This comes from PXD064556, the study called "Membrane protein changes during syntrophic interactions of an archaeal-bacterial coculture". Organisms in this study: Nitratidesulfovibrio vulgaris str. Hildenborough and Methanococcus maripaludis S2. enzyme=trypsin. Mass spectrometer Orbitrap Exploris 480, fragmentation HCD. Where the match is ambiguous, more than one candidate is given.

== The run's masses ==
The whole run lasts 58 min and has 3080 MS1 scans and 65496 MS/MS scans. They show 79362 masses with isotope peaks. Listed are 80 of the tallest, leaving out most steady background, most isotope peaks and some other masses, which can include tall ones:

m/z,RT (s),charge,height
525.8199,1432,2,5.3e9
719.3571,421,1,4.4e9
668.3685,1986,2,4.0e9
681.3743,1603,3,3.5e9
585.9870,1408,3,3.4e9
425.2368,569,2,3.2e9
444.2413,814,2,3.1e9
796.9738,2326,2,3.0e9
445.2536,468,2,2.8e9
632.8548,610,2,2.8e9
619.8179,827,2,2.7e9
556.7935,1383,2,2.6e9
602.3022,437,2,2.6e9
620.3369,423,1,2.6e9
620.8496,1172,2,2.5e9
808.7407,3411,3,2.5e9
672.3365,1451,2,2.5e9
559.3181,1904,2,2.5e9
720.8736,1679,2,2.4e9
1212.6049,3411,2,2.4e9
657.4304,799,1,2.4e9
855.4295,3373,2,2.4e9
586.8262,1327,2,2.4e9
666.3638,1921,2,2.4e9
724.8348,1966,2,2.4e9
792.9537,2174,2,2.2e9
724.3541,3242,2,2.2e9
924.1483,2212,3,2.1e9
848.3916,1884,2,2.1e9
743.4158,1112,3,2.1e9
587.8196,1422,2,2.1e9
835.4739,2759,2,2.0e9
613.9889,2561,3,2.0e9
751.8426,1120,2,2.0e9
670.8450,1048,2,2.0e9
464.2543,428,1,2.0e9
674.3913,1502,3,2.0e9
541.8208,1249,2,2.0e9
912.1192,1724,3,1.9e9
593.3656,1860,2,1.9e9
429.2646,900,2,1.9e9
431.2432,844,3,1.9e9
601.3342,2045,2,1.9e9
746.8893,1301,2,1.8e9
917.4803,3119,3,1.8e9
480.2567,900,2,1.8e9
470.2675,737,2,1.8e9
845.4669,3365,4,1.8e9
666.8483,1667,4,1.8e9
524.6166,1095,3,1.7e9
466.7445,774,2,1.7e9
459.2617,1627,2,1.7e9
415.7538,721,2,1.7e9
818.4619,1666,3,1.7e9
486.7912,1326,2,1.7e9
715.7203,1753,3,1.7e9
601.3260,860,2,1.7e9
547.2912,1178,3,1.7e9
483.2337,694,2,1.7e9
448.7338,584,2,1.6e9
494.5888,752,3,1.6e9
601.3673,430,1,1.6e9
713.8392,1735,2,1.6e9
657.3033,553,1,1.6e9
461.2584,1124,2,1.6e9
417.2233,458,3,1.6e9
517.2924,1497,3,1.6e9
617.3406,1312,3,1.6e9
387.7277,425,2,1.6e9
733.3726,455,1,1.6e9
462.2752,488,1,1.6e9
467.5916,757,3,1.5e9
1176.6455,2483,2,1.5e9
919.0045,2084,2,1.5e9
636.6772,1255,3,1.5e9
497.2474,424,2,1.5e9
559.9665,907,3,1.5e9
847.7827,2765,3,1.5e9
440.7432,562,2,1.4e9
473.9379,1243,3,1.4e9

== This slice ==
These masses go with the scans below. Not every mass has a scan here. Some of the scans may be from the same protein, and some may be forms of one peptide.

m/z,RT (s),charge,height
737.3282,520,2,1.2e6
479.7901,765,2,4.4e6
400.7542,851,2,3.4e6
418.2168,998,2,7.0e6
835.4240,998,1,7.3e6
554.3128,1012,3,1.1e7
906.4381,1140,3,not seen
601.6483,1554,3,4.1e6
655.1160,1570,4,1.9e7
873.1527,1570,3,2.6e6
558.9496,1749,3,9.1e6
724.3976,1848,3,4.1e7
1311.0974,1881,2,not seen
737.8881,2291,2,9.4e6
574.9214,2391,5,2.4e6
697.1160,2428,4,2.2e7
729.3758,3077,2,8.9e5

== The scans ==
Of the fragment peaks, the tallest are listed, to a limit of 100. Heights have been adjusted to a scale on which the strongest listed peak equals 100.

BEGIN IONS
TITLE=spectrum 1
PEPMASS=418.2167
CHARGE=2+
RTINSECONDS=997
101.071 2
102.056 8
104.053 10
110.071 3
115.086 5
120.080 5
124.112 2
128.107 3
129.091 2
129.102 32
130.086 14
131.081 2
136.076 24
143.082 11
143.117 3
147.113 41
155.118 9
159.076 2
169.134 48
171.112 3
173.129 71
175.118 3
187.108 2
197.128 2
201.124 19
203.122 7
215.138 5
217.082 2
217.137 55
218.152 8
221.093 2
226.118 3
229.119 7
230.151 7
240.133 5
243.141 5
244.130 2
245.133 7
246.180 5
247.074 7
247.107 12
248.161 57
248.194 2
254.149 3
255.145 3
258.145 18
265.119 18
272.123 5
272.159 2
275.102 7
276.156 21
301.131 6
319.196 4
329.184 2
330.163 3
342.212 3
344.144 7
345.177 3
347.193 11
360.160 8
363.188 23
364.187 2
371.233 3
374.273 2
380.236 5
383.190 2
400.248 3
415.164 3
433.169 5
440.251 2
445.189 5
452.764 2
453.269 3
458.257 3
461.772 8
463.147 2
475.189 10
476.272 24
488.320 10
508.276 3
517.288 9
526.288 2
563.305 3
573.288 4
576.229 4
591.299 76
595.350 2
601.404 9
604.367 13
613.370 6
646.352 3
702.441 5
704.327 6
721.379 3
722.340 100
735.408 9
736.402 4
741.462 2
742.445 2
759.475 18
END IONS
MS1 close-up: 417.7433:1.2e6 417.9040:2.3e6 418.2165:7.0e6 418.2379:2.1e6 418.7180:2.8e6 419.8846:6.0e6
Annotated peaks:
147.113: y1 +K
248.161: y2 +T
363.188: y3 +D
476.272: y4 +I
591.299: y5 +D
722.340: y6 +M
245.133: b2 +IM
360.160: b3 +D
129.102: y1-H2O
130.086: y1-NH3
230.151: y2-H2O
345.177: y3-H2O
458.257: y4-H2O
573.288: y5-H2O
704.327: y6-H2O
217.137: a2
201.124: internal DI-CO
217.082: internal DT
229.119: internal DI
247.074: internal MD
344.144: internal DID
475.189: internal MDID
104.053: immonium M
Possible identities:
1. IMDIDTK, probability 95%
Source protein: Intermediate filament protein:ATP/GTP-binding site motif A (P-loop):AAA ATPase (MMP0676, Q6LZF3)

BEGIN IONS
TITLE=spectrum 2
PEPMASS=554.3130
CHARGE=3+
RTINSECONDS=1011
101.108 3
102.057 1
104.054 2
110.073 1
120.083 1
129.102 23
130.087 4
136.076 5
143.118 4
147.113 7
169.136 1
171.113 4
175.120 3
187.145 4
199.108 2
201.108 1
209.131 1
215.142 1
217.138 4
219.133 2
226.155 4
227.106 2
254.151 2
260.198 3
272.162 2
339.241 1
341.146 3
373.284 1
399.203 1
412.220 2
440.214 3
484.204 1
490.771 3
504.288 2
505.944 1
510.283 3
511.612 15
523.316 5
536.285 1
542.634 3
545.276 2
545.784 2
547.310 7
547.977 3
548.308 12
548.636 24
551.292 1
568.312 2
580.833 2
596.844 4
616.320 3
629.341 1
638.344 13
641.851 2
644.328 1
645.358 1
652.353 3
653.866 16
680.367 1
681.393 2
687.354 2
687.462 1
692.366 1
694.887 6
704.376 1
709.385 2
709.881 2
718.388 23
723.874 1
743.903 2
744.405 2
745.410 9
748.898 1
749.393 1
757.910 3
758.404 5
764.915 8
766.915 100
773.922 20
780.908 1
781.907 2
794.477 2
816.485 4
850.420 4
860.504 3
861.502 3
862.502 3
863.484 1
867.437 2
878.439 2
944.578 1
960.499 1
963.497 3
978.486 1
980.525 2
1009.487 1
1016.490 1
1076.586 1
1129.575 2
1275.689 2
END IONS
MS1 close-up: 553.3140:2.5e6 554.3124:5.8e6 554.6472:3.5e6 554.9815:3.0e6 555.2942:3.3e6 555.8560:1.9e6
Annotated peaks:
175.120: y1 +R
704.376: y6
867.437: y7 +Y
980.525: y8 +I
490.771: y8(2+)
547.310: y9(2+) +I
596.844: y10(2+) +V
653.866: y11(2+) +N
718.388: y12(2+) +E
766.915: y13(2+) +P
511.612: y13(3+)
226.155: b2 +KP
568.312: b5 +ENV
681.393: b6 +I
794.477: b7 +I
743.903: b13(2+)
616.320: y5-NH3
687.354: y6-NH3
850.420: y7-NH3
963.497: y8-NH3
1076.586: y9-NH3
645.358: y11-NH3(2+)
709.385: y12-H2O(2+)
709.881: y12-NH3(2+)
757.910: y13-H2O(2+)
758.404: y13-NH3(2+)
209.131: b2-NH3
101.108: a1
548.308: precursor-H2O(3+)
548.636: precursor-NH3(3+)
341.146: internal PEN
440.214: internal PENV
102.057: immonium E
136.076: immonium Y
744.405: b13(2+) M+1
Possible identities:
1. KPENVIIYATSNRR, probability 99%
Source protein: Intermediate filament protein:ATP/GTP-binding site motif A (P-loop):AAA ATPase (MMP0676, Q6LZF3)
Another precursor seems to contribute: LGTIDDTKEGKEILK [z=3] - y1 147.113, b2 171.113, y2 260.198, b3 272.162, y3 373.284, y7 816.485, y8 944.578, y11 1275.689

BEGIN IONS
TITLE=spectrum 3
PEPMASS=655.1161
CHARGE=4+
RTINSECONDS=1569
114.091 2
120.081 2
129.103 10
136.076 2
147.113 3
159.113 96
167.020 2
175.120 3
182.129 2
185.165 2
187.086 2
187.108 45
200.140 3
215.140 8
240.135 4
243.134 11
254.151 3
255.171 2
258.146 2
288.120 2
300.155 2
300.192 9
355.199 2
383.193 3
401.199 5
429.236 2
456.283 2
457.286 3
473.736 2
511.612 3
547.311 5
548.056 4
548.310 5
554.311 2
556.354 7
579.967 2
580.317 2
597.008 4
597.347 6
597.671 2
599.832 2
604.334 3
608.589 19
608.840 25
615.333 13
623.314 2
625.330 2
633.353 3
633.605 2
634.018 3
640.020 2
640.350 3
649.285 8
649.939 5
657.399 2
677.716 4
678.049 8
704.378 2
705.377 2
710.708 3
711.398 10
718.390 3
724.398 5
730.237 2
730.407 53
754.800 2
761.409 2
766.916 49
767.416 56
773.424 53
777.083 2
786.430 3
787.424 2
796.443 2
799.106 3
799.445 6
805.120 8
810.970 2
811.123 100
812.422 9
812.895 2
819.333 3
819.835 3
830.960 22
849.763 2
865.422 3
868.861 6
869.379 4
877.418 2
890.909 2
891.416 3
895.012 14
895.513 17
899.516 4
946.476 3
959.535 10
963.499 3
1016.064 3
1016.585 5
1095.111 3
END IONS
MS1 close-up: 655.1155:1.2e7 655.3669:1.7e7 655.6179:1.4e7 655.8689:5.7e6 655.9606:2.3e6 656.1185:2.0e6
Compared with scan 2, this peptide measures about 956.52 Da heavier. Recurring here: scan 2's y1, y6, y9(2+), y12(2+), y13(2+) and y13(3+).
Annotated peaks:
175.120: y1 +R
633.353: y5
704.378: y6 +A
547.311: y9(2+) +IIY
718.390: y12(2+) +ENV
766.916: y13(2+) +P
511.612: y13(3+)
830.960: y14(2+) +K
554.311: y14(3+)
895.012: y15(2+) +K
597.008: y15(3+)
959.535: y16(2+) +E
640.020: y16(3+)
1016.064: y17(2+) +L
677.716: y17(3+)
711.398: y18(3+) +T
1095.111: y19(2+) +G
730.407: y19(3+)
773.424: y20(3+) +E
580.317: y20(4+)
811.123: y21(3+) +L
608.589: y21(4+)
187.108: b2 +SV
300.192: b3 +L
429.236: b4 +E
615.333: y5-H2O
963.499: y8-NH3
159.113: a2
215.140: internal TL
240.135: internal EK-H2O
243.134: internal LE
258.146: internal EK
288.120: internal EGT
300.155: internal LEG
355.199: internal KPE
136.076: immonium Y
597.347: y15(3+) M+1
608.840: y21(4+) M+1
640.350: y16(3+) M+1
678.049: y17(3+) M+1
767.416: y13(2+) M+1
895.513: y15(2+) M+1
Possible identities:
1. SVLEGTLEKKPENVIIYATSNRR, probability 99%
Source protein: Intermediate filament protein:ATP/GTP-binding site motif A (P-loop):AAA ATPase (MMP0676, Q6LZF3)

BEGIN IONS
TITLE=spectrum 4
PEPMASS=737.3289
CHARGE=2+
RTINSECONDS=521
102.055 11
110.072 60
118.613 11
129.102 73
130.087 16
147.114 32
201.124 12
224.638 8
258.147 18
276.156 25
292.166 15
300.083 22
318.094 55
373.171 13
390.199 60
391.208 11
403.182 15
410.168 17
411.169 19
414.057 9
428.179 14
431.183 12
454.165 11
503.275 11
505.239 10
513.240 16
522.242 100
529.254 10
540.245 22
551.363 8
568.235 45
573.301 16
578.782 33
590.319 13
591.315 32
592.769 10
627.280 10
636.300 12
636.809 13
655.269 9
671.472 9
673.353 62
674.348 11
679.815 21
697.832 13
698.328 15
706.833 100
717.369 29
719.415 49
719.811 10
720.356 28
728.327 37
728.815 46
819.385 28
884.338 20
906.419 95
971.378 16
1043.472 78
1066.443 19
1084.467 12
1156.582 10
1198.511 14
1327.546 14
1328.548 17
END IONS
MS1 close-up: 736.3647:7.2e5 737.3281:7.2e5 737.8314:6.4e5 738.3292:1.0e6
Annotated peaks:
147.114: y1 +K
276.156: y2 +E
390.199: y3 +N
503.275: y4 +I
590.319: y5 +S
819.385: y7 +ND
906.419: y8 +S
1043.472: y9 +H
522.242: y9(2+)
1156.582: y10 +I
578.782: y10(2+)
636.300: y11(2+) +D
679.815: y12(2+) +S
318.094: b3 +DSD
431.183: b4 +I
568.235: b5 +H
655.269: b6 +S
884.338: b8 +ND
971.378: b9 +S
1084.467: b10 +I
1198.511: b11 +N
1327.546: b12 +E
129.102: y1-H2O
130.087: y1-NH3
258.147: y2-H2O
373.171: y3-NH3
513.240: y9-H2O(2+)
300.083: b3-H2O
1066.443: b10-H2O
403.182: a4
540.245: a5
627.280: a6
728.327: precursor-H2O(2+)
728.815: precursor-NH3(2+)
201.124: internal SI
102.055: immonium E
110.072: immonium H
1328.548: b12 M+1
Possible identities:
1. DSDIHSNDSINEK, probability 99%
Source protein: Intermediate filament protein:ATP/GTP-binding site motif A (P-loop):AAA ATPase (MMP0676, Q6LZF3)

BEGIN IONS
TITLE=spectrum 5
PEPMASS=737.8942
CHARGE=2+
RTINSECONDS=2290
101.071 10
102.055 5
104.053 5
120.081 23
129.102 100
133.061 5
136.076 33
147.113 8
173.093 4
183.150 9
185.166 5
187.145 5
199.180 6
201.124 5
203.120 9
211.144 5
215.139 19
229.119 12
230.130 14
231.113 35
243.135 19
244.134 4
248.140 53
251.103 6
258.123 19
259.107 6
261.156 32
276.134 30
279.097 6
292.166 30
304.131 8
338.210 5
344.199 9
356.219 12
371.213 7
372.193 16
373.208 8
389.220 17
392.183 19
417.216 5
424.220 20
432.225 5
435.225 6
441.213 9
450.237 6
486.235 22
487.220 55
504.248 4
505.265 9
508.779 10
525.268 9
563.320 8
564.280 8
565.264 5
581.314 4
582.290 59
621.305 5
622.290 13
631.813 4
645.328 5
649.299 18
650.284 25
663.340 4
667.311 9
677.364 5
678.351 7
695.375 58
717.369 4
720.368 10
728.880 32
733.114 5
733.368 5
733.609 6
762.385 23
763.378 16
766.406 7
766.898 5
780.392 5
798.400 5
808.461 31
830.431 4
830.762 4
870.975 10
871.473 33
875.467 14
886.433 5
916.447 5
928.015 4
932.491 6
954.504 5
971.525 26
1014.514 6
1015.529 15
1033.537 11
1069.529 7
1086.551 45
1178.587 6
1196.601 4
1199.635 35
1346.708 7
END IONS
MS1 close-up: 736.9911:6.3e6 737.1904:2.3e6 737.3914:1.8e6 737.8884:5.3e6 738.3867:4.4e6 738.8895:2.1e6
Annotated peaks:
133.061: y1 +N
261.156: y2 +K
424.220: y3 +Y
525.268: y4 +T
582.290: y5 +G
695.375: y6 +I
808.461: y7 +I
971.525: y8 +Y
1086.551: y9 +D
1199.635: y10 +I
1346.708: y11 +F
276.134: b2 +QF
389.220: b3 +I
504.248: b4 +D
667.311: b5 +Y
780.392: b6 +I
564.280: y5-H2O
565.264: y5-NH3
677.364: y6-H2O
678.351: y6-NH3
954.504: y8-NH3
1069.529: y9-NH3
258.123: b2-H2O
259.107: b2-NH3
371.213: b3-H2O
372.193: b3-NH3
486.235: b4-H2O
487.220: b4-NH3
649.299: b5-H2O
650.284: b5-NH3
762.385: b6-H2O
875.467: b7-H2O
932.491: b8-H2O
1033.537: b9-H2O
1196.601: b10-H2O
663.340: b11-NH3(2+)
101.071: a1
248.140: a2
728.880: precursor-H2O(2+)
201.124: internal ID-CO
229.119: internal ID
251.103: internal DY-CO
279.097: internal DY
292.166: internal YK
392.183: internal IDY
435.225: internal IGTY
450.237: internal GTYK
505.265: internal IDYI
120.081: immonium F
136.076: immonium Y
Possible identities:
1. QFIDYIIGTYKN, probability 90%
Source protein: Intermediate filament protein:ATP/GTP-binding site motif A (P-loop):AAA ATPase (MMP0676, Q6LZF3)

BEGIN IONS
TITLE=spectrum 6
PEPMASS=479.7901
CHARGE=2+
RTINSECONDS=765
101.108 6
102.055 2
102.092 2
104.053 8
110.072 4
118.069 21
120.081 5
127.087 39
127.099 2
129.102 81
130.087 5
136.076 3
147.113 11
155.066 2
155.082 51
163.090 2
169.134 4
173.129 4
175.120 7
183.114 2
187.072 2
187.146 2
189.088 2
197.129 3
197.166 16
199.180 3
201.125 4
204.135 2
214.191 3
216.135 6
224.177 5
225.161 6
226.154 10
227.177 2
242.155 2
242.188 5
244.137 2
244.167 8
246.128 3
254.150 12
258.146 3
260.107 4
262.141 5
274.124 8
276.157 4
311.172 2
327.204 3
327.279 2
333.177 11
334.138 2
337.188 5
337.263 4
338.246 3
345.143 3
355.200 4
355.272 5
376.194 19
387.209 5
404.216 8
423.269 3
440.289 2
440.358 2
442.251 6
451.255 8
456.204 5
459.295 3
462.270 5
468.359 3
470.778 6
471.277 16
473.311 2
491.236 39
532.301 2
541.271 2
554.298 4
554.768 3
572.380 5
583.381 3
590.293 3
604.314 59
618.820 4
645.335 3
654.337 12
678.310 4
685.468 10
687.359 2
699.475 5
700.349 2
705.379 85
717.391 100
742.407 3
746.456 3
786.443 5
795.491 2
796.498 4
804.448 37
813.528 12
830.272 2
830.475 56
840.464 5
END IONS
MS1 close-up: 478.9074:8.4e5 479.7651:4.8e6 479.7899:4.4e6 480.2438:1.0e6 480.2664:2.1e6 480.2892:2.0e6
Annotated peaks:
175.120: y1 +R
376.194: y3 +SN
604.314: y5 +ID
717.391: y6 +L
830.475: y7 +L
242.188: b2 +KL
355.272: b3 +L
468.359: b4 +I
583.381: b5 +D
224.177: b2-H2O
225.161: b2-NH3
337.263: b3-H2O
338.246: b3-NH3
101.108: a1
214.191: a2
327.279: a3
440.358: a4
470.778: precursor-H2O(2+)
471.277: precursor-NH3(2+)
Possible identities:
1. KLLIDSNR, probability 99%
Source protein: Intermediate filament protein:ATP/GTP-binding site motif A (P-loop):AAA ATPase (MMP0676, Q6LZF3)

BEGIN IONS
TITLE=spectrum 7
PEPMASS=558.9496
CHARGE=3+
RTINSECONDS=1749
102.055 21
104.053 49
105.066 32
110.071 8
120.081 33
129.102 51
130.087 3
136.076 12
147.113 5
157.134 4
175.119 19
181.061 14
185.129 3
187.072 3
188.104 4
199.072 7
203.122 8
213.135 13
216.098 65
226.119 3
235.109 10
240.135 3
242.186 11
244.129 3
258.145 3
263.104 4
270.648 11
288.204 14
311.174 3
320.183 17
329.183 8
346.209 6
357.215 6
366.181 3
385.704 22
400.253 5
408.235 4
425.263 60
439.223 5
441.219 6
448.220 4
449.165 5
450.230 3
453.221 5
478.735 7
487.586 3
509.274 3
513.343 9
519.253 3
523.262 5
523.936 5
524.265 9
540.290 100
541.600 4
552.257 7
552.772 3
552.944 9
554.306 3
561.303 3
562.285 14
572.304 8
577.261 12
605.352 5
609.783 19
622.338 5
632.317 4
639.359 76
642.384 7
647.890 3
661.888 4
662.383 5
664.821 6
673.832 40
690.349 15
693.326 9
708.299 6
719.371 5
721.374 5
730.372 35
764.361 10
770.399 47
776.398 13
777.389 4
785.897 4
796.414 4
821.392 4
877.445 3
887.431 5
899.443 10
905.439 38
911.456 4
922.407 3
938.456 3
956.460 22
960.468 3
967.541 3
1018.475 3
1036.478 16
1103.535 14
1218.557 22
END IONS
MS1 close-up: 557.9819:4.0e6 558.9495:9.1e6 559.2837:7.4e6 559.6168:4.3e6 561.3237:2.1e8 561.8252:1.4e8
Annotated peaks:
175.119: y1 +R
288.204: y2 +L
425.263: y3 +H
213.135: y3(2+)
540.290: y4 +D
270.648: y4(2+)
639.359: y5 +V
320.183: y5(2+)
770.399: y6 +M
385.704: y6(2+)
899.443: y7 +E
956.460: y8 +G
478.735: y8(2+)
1103.535: y9 +F
1218.557: y10 +D
609.783: y10(2+)
673.832: y11(2+) +K
730.372: y12(2+) +L
216.098: b2 +SQ
329.183: b3 +L
572.304: b5 +KD
719.371: b6 +F
776.398: b7 +G
905.439: b8 +E
453.221: b8(2+)
1036.478: b9 +M
408.235: y3-NH3
523.262: y4-NH3
441.219: y7-H2O(2+)
938.456: y8-H2O
664.821: y11-H2O(2+)
721.374: y12-H2O(2+)
199.072: b2-NH3
311.174: b3-H2O
887.431: b8-H2O
1018.475: b9-H2O
188.104: a2
877.445: a8
552.944: precursor-H2O(3+)
187.072: internal GE
235.109: internal DF-CO
244.129: internal KD
263.104: internal DF
357.215: internal LKD
366.181: internal DHL
448.220: internal KDFG
449.165: internal DFGE
102.055: immonium E
104.053: immonium M
110.071: immonium H
120.081: immonium F
Possible identities:
1. SQLKDFGEMVDHLR, probability 99%
Source protein: Intermediate filament protein:ATP/GTP-binding site motif A (P-loop):AAA ATPase (MMP0676, Q6LZF3)
Another precursor seems to contribute: KLSAIEPVEKNIFAMSEAQK [z=4] - y1 147.113, b2 242.186, y3 346.209, b4 400.253, b5 513.343, y5 562.285, b6 642.384, y6 693.326, y7 764.361, b9 967.541

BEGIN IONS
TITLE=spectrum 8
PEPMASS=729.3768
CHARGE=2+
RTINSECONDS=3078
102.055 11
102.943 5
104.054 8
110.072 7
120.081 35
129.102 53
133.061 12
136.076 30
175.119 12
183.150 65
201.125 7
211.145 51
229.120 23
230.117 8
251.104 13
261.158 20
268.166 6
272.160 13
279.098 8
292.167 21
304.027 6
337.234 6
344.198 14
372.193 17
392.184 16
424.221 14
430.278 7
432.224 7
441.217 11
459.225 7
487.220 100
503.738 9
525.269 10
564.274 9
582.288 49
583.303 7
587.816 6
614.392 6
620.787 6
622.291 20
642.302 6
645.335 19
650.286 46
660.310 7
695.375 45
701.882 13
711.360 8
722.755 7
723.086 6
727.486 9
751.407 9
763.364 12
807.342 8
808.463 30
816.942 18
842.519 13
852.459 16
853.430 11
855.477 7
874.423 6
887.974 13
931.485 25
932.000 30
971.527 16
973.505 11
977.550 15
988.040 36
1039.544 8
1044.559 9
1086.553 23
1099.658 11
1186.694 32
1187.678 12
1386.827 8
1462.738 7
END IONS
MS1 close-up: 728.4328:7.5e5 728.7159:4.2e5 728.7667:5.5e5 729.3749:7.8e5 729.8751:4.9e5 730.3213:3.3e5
Compared with scan 5, the neutral mass is about 17.03 Da lighter. The peaks in common include that scan's y2, y3, y4, y5, y6, y7, y8 and y9. Shifted by that mass: that scan's b3 to 372.193, b4 to 487.220, b5 to 650.286, b6 to 763.364.
Annotated peaks:
133.061: y1 +N
261.158: y2 +K
424.221: y3 +Y
525.269: y4 +T
582.288: y5 +G
695.375: y6 +I
808.463: y7 +I
971.527: y8 +Y
1086.553: y9 +D
372.193: b3 +[Gln->pyro-Glu]-QFI
487.220: b4 +D
650.286: b5 +Y
763.364: b6 +I
344.198: a3
459.225: a4
622.291: a5
272.160: internal IGT
392.184: internal IDY
120.081: immonium F
136.076: immonium Y
Possible identities:
1. [Gln->pyro-Glu]-QFIDYIIGTYKN, probability 90%
Source protein: Intermediate filament protein:ATP/GTP-binding site motif A (P-loop):AAA ATPase (MMP0676, Q6LZF3)

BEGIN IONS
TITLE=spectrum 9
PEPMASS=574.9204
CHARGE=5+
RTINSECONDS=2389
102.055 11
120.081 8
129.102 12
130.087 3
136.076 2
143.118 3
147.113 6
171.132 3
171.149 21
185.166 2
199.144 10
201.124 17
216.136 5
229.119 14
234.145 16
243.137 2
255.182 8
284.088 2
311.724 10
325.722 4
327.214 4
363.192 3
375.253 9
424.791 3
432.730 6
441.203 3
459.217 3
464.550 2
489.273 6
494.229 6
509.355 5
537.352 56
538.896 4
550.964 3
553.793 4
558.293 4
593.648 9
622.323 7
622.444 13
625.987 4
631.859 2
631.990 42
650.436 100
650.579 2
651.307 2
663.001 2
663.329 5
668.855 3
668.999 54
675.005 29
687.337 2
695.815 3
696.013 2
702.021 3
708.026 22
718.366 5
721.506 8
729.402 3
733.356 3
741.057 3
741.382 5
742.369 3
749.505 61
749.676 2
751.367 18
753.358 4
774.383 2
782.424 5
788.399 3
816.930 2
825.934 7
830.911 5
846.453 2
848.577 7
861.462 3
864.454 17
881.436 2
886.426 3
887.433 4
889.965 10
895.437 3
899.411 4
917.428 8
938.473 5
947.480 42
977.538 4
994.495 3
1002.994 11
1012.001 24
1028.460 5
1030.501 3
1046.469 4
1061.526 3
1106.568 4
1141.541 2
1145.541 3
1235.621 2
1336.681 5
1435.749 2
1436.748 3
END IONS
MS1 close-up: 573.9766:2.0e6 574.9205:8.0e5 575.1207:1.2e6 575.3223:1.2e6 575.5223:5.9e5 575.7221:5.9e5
Annotated peaks: no ion series assigned
Possible identities: unassigned

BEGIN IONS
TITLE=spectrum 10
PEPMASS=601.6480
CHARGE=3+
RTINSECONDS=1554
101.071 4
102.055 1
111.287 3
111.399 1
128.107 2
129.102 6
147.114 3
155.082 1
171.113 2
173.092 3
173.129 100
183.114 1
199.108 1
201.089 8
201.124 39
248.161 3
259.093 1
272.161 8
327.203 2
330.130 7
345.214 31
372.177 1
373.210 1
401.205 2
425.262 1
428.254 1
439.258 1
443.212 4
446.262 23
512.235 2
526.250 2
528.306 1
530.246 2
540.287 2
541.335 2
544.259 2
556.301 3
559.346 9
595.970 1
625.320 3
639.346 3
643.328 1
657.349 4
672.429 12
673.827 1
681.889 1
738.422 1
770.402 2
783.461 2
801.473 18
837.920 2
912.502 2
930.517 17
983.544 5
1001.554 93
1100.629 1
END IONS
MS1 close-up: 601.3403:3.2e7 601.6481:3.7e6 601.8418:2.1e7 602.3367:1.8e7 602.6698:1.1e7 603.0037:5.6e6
Relative to scan 7, this peptide measures about 128.10 Da heavier. The peaks in common include scan 7's y3, y4, y5, y6 and y11(2+).
Annotated peaks:
425.262: y3 +HLR
540.287: y4 +D
639.346: y5 +V
770.402: y6 +M
673.827: y11(2+)
837.920: y14(2+) +SQL
199.108: b2-NH3
439.258: b4-H2O
595.970: precursor-NH3(3+)
101.071: immonium Q
102.055: immonium E
Possible identities:
1. KSQLKDFGEMVDHLR, probability 90%
Source protein: Intermediate filament protein:ATP/GTP-binding site motif A (P-loop):AAA ATPase (MMP0676, Q6LZF3)
Another precursor seems to contribute: TVAEELLTPTK [z=2] - y1 147.114, b2 201.124, y2 248.161, b3 272.161, y3 345.214, b4 401.205, y4 446.262, b5 530.246, y5 559.346, b6 643.328, y6 672.429, y7 801.473, y8 930.517, y9 1001.554

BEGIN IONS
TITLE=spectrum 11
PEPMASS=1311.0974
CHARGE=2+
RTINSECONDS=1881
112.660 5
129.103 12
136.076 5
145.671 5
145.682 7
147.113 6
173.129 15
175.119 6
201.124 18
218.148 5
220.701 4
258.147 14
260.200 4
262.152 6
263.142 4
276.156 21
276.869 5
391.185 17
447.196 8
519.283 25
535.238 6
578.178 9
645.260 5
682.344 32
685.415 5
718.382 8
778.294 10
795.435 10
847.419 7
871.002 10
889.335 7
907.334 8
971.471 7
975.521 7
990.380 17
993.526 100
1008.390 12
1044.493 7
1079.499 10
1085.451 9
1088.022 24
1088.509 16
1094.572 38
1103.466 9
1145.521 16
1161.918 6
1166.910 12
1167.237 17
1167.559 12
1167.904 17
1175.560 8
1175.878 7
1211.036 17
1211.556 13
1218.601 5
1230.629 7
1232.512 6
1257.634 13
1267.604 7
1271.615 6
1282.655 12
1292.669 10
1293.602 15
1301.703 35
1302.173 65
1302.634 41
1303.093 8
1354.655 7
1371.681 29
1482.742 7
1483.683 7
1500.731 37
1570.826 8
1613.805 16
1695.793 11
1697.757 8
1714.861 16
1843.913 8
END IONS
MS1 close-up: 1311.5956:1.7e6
Annotated peaks:
147.113: y1 +K
276.156: y2 +E
391.185: y3 +D
519.283: y4 +K
682.344: y5 +Y
795.435: y6 +L
993.526: y8 +PT
1094.572: y9 +T
1257.634: y10 +Y
1371.681: y11 +N
1500.731: y12 +E
1613.805: y13 +I
1714.861: y14 +T
1843.913: y15 +E
1044.493: y17(2+) +ED
1088.022: y18(2+) +S
1145.521: y19(2+) +D
1211.036: y20(2+) +M
201.124: b2 +SI
447.196: b4 +MD
778.294: b7 +SED
907.334: b8 +E
1008.390: b9 +T
129.103: y1-H2O
258.147: y2-H2O
975.521: y8-H2O
1354.655: y11-NH3
1483.683: y12-NH3
1079.499: y18-NH3(2+)
645.260: b6-H2O
889.335: b8-H2O
990.380: b9-H2O
1103.466: b10-H2O
1232.512: b11-H2O
173.129: a2
718.382: internal PTLYKD
136.076: immonium Y
Possible identities:
1. SIMDSEDETIENYTPTLYKDEK, probability 99%
Source protein: Intermediate filament protein:ATP/GTP-binding site motif A (P-loop):AAA ATPase (MMP0676, Q6LZF3)

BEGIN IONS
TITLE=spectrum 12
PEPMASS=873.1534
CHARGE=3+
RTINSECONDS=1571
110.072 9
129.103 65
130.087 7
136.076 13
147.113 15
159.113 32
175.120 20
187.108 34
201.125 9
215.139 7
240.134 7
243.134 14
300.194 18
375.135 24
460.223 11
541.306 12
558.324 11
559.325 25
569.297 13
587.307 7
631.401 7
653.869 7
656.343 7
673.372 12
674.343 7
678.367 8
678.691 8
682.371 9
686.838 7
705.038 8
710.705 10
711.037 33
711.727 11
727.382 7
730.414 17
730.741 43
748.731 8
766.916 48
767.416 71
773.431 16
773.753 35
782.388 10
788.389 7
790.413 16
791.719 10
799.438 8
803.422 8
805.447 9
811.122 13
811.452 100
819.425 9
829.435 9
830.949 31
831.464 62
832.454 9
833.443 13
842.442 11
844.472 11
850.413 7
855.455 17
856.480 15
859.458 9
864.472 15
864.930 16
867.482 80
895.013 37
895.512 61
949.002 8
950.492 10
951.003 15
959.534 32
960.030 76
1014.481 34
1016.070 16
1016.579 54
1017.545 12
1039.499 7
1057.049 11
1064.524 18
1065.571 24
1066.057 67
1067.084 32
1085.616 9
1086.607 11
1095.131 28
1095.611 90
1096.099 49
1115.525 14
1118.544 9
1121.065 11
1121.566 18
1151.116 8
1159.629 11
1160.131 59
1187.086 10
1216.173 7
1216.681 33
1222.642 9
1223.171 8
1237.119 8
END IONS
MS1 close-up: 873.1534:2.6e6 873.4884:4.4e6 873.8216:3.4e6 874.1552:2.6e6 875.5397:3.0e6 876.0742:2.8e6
Same neutral mass as scan 3, at another charge and at about the same time. Recurring here: scan 3's b2, b3, y1, y13(2+), y15(2+), y16(2+), y17(2+) and y21(3+).
Annotated peaks:
175.120: y1 +R
653.869: y11(2+)
766.916: y13(2+) +PE
895.013: y15(2+) +KK
959.534: y16(2+) +E
1016.070: y17(2+) +L
1159.629: y20(2+) +EGT
1216.173: y21(2+) +L
811.122: y21(3+)
187.108: b2 +SV
300.194: b3 +L
587.307: b6 +EGT
829.435: b8 +LE
1085.616: b10 +KK
850.413: y7-NH3
1086.607: y19-NH3(2+)
1151.116: y20-NH3(2+)
569.297: b6-H2O
682.371: b7-H2O
159.113: a2
867.482: precursor-NH3(3+)
136.076: immonium Y
767.416: y13(2+) M+1
895.512: y15(2+) M+1
Possible identities:
1. SVLEGTLEKKPENVIIYATSNRR, probability 90%
Source protein: Intermediate filament protein:ATP/GTP-binding site motif A (P-loop):AAA ATPase (MMP0676, Q6LZF3)

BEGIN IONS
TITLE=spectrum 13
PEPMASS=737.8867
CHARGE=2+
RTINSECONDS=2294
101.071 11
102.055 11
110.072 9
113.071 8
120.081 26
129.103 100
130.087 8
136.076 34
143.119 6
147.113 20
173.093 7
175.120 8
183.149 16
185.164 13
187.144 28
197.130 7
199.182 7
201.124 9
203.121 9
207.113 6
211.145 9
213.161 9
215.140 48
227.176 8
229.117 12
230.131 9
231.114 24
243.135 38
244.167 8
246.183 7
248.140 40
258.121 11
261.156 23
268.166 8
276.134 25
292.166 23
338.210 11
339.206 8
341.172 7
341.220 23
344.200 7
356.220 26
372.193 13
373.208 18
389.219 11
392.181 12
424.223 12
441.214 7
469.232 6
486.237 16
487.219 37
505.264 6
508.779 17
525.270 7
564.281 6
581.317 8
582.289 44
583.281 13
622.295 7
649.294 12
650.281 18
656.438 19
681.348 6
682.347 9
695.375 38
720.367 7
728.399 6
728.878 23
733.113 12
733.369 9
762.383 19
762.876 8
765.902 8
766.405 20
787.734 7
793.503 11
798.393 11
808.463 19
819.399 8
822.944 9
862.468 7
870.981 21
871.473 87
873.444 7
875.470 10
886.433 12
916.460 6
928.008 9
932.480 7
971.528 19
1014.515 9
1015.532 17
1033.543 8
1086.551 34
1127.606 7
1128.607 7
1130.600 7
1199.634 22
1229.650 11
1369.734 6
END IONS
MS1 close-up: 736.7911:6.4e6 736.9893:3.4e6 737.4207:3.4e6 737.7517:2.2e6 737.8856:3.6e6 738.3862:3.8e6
The same precursor as scan 5 and at about the same time. The peaks in common include that scan's y3, y4, y5, y6, y7, y8, y9 and y10.
Annotated peaks:
261.156: y2 +KN
424.223: y3 +Y
525.270: y4 +T
582.289: y5 +G
695.375: y6 +I
808.463: y7 +I
971.528: y8 +Y
1086.551: y9 +D
1199.634: y10 +I
276.134: b2 +QF
389.219: b3 +I
564.281: y5-H2O
258.121: b2-H2O
372.193: b3-NH3
486.237: b4-H2O
487.219: b4-NH3
649.294: b5-H2O
650.281: b5-NH3
762.383: b6-H2O
875.470: b7-H2O
932.480: b8-H2O
1033.543: b9-H2O
101.071: a1
248.140: a2
728.878: precursor-H2O(2+)
392.181: internal IDY
505.264: internal IDYI
120.081: immonium F
136.076: immonium Y
Possible identities:
1. QFIDYIIGTYKN, probability 99%
Source protein: Intermediate filament protein:ATP/GTP-binding site motif A (P-loop):AAA ATPase (MMP0676, Q6LZF3)
Another precursor seems to contribute: EILLPLGAGAFIKAEAQNPEK [z=3] - y1 147.113, b2 243.135, b3 356.220, y3 373.208, y8 886.433, y10 1127.606

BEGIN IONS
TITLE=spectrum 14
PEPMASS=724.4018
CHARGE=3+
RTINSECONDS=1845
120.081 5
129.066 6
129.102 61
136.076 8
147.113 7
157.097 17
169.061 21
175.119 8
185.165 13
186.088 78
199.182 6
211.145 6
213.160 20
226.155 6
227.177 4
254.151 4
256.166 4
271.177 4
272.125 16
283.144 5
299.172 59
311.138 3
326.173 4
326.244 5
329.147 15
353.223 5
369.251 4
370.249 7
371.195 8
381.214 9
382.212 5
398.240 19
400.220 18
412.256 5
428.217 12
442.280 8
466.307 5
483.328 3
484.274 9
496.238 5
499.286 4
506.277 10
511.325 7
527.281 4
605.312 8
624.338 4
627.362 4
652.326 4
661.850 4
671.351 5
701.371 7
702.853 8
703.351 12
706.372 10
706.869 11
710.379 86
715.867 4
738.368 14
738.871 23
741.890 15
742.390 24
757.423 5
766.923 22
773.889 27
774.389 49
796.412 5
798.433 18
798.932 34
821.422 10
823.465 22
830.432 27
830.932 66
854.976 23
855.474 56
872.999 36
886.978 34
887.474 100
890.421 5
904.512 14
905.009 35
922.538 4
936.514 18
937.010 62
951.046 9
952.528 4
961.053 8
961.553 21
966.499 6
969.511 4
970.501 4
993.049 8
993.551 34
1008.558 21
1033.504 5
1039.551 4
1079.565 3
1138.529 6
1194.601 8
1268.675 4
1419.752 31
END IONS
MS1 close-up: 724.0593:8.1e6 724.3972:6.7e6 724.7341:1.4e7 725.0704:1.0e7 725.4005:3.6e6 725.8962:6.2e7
Annotated peaks: no ion series assigned
Possible identities: no reliable match

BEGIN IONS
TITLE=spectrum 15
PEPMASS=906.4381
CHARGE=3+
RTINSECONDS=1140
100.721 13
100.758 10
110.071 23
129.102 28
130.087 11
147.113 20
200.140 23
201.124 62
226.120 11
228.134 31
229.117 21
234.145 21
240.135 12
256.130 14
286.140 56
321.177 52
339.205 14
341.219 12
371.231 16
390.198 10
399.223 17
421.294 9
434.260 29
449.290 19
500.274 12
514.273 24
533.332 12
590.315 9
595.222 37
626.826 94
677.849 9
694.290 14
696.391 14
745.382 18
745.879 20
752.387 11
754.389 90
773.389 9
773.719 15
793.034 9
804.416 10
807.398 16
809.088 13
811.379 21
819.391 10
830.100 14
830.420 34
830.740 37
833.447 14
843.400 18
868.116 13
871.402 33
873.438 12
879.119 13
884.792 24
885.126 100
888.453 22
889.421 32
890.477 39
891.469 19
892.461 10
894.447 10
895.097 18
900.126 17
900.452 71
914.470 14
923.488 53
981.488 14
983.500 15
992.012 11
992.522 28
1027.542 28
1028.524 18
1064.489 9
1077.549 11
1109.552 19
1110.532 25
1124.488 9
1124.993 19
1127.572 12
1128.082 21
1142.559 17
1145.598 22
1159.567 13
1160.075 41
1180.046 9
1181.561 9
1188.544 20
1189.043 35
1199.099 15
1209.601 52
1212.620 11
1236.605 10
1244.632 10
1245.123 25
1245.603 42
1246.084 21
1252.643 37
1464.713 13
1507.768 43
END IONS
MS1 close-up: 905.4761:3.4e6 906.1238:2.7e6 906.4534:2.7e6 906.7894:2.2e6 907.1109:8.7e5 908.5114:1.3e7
Annotated peaks:
147.113: y1 +K
390.198: y3 +NE
590.315: y5 +SI
819.391: y7 +ND
1124.488: y19(2+)
1188.544: y20(2+) +K
228.134: b2 +NL
341.219: b3 +I
129.102: y1-H2O
130.087: y1-NH3
200.140: a2
110.071: immonium H
1124.993: y19(2+) M+1
1189.043: y20(2+) M+1
Possible identities:
1. NLIKESWSERDSDIHSNDSINEK as its M+1 isotope, probability 75%
Source protein: Intermediate filament protein:ATP/GTP-binding site motif A (P-loop):AAA ATPase (MMP0676, Q6LZF3), if the peptide is right

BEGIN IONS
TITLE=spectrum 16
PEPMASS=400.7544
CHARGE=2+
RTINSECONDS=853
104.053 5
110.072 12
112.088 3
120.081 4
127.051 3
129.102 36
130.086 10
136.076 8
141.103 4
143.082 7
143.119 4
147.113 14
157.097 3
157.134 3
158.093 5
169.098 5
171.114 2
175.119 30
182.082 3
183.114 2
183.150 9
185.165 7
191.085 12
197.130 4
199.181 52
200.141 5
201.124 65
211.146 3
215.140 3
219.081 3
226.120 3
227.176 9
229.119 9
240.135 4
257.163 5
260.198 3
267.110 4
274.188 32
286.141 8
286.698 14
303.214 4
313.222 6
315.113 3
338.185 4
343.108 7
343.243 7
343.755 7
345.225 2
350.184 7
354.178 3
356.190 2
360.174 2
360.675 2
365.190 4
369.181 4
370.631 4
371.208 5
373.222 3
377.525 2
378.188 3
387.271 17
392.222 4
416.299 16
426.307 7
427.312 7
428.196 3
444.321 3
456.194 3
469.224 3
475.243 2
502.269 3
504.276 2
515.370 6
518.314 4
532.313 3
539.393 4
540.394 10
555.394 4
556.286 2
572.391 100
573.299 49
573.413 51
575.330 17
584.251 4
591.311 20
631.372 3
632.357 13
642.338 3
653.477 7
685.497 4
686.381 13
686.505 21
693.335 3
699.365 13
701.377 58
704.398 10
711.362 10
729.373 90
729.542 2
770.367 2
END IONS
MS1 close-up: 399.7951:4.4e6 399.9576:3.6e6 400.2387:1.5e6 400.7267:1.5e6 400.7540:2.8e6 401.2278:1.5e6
Annotated peaks:
175.119: y1 +R
303.214: y2 +K
416.299: y3 +L
515.370: y4 +V
572.391: y5 +G
286.698: y5(2+)
343.243: y6(2+) +I
229.119: b2 +DI
286.141: b3 +G
158.093: y1-NH3
201.124: a2
112.088: immonium R-NH3
Possible identities:
1. DIGVLKR, probability 99%
Source protein: Intermediate filament protein:ATP/GTP-binding site motif A (P-loop):AAA ATPase (MMP0676, Q6LZF3)

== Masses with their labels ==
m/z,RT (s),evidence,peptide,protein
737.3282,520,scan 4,DSDIHSNDSINEK,Intermediate filament protein:ATP/GTP-binding site motif A (P-loop):AAA ATPase (Q6LZF3)
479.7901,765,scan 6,KLLIDSNR,Intermediate filament protein:ATP/GTP-binding site motif A (P-loop):AAA ATPase (Q6LZF3)
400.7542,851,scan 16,DIGVLKR,Intermediate filament protein:ATP/GTP-binding site motif A (P-loop):AAA ATPase (Q6LZF3)
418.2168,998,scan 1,IMDIDTK,Intermediate filament protein:ATP/GTP-binding site motif A (P-loop):AAA ATPase (Q6LZF3)
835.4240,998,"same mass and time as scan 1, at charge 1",IMDIDTK,Intermediate filament protein:ATP/GTP-binding site motif A (P-loop):AAA ATPase (Q6LZF3)
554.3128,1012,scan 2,KPENVIIYATSNRR,Intermediate filament protein:ATP/GTP-binding site motif A (P-loop):AAA ATPase (Q6LZF3)
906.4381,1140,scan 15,NLIKESWSERDSDIHSNDSINEK as its M+1 isotope (uncertain),"Intermediate filament protein:ATP/GTP-binding site motif A (P-loop):AAA ATPase (Q6LZF3), if the peptide is right"
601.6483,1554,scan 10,KSQLKDFGEMVDHLR,Intermediate filament protein:ATP/GTP-binding site motif A (P-loop):AAA ATPase (Q6LZF3)
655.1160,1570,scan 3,SVLEGTLEKKPENVIIYATSNRR,Intermediate filament protein:ATP/GTP-binding site motif A (P-loop):AAA ATPase (Q6LZF3)
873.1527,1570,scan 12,SVLEGTLEKKPENVIIYATSNRR,Intermediate filament protein:ATP/GTP-binding site motif A (P-loop):AAA ATPase (Q6LZF3)
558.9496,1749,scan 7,SQLKDFGEMVDHLR,Intermediate filament protein:ATP/GTP-binding site motif A (P-loop):AAA ATPase (Q6LZF3)
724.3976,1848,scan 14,unknown,-
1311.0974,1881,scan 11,SIMDSEDETIENYTPTLYKDEK,Intermediate filament protein:ATP/GTP-binding site motif A (P-loop):AAA ATPase (Q6LZF3)
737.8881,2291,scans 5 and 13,QFIDYIIGTYKN,Intermediate filament protein:ATP/GTP-binding site motif A (P-loop):AAA ATPase (Q6LZF3)
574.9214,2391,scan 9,unknown,-
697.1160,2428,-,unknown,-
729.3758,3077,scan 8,[Gln->pyro-Glu]-QFIDYIIGTYKN,Intermediate filament protein:ATP/GTP-binding site motif A (P-loop):AAA ATPase (Q6LZF3)

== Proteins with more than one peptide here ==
- Scans 1, 2, 3, 4, 5, 6, 7, 8, 10, 11, 12, 13 and 16: 10 peptides of Intermediate filament protein:ATP/GTP-binding site motif A (P-loop):AAA ATPase (MMP0676, Q6LZF3). These scans cover residues 21-28, 122-135, 139-160, 282-296, 323-345, 356-368 and 454-465 of its 465 residues. Scan 15 may belong here too.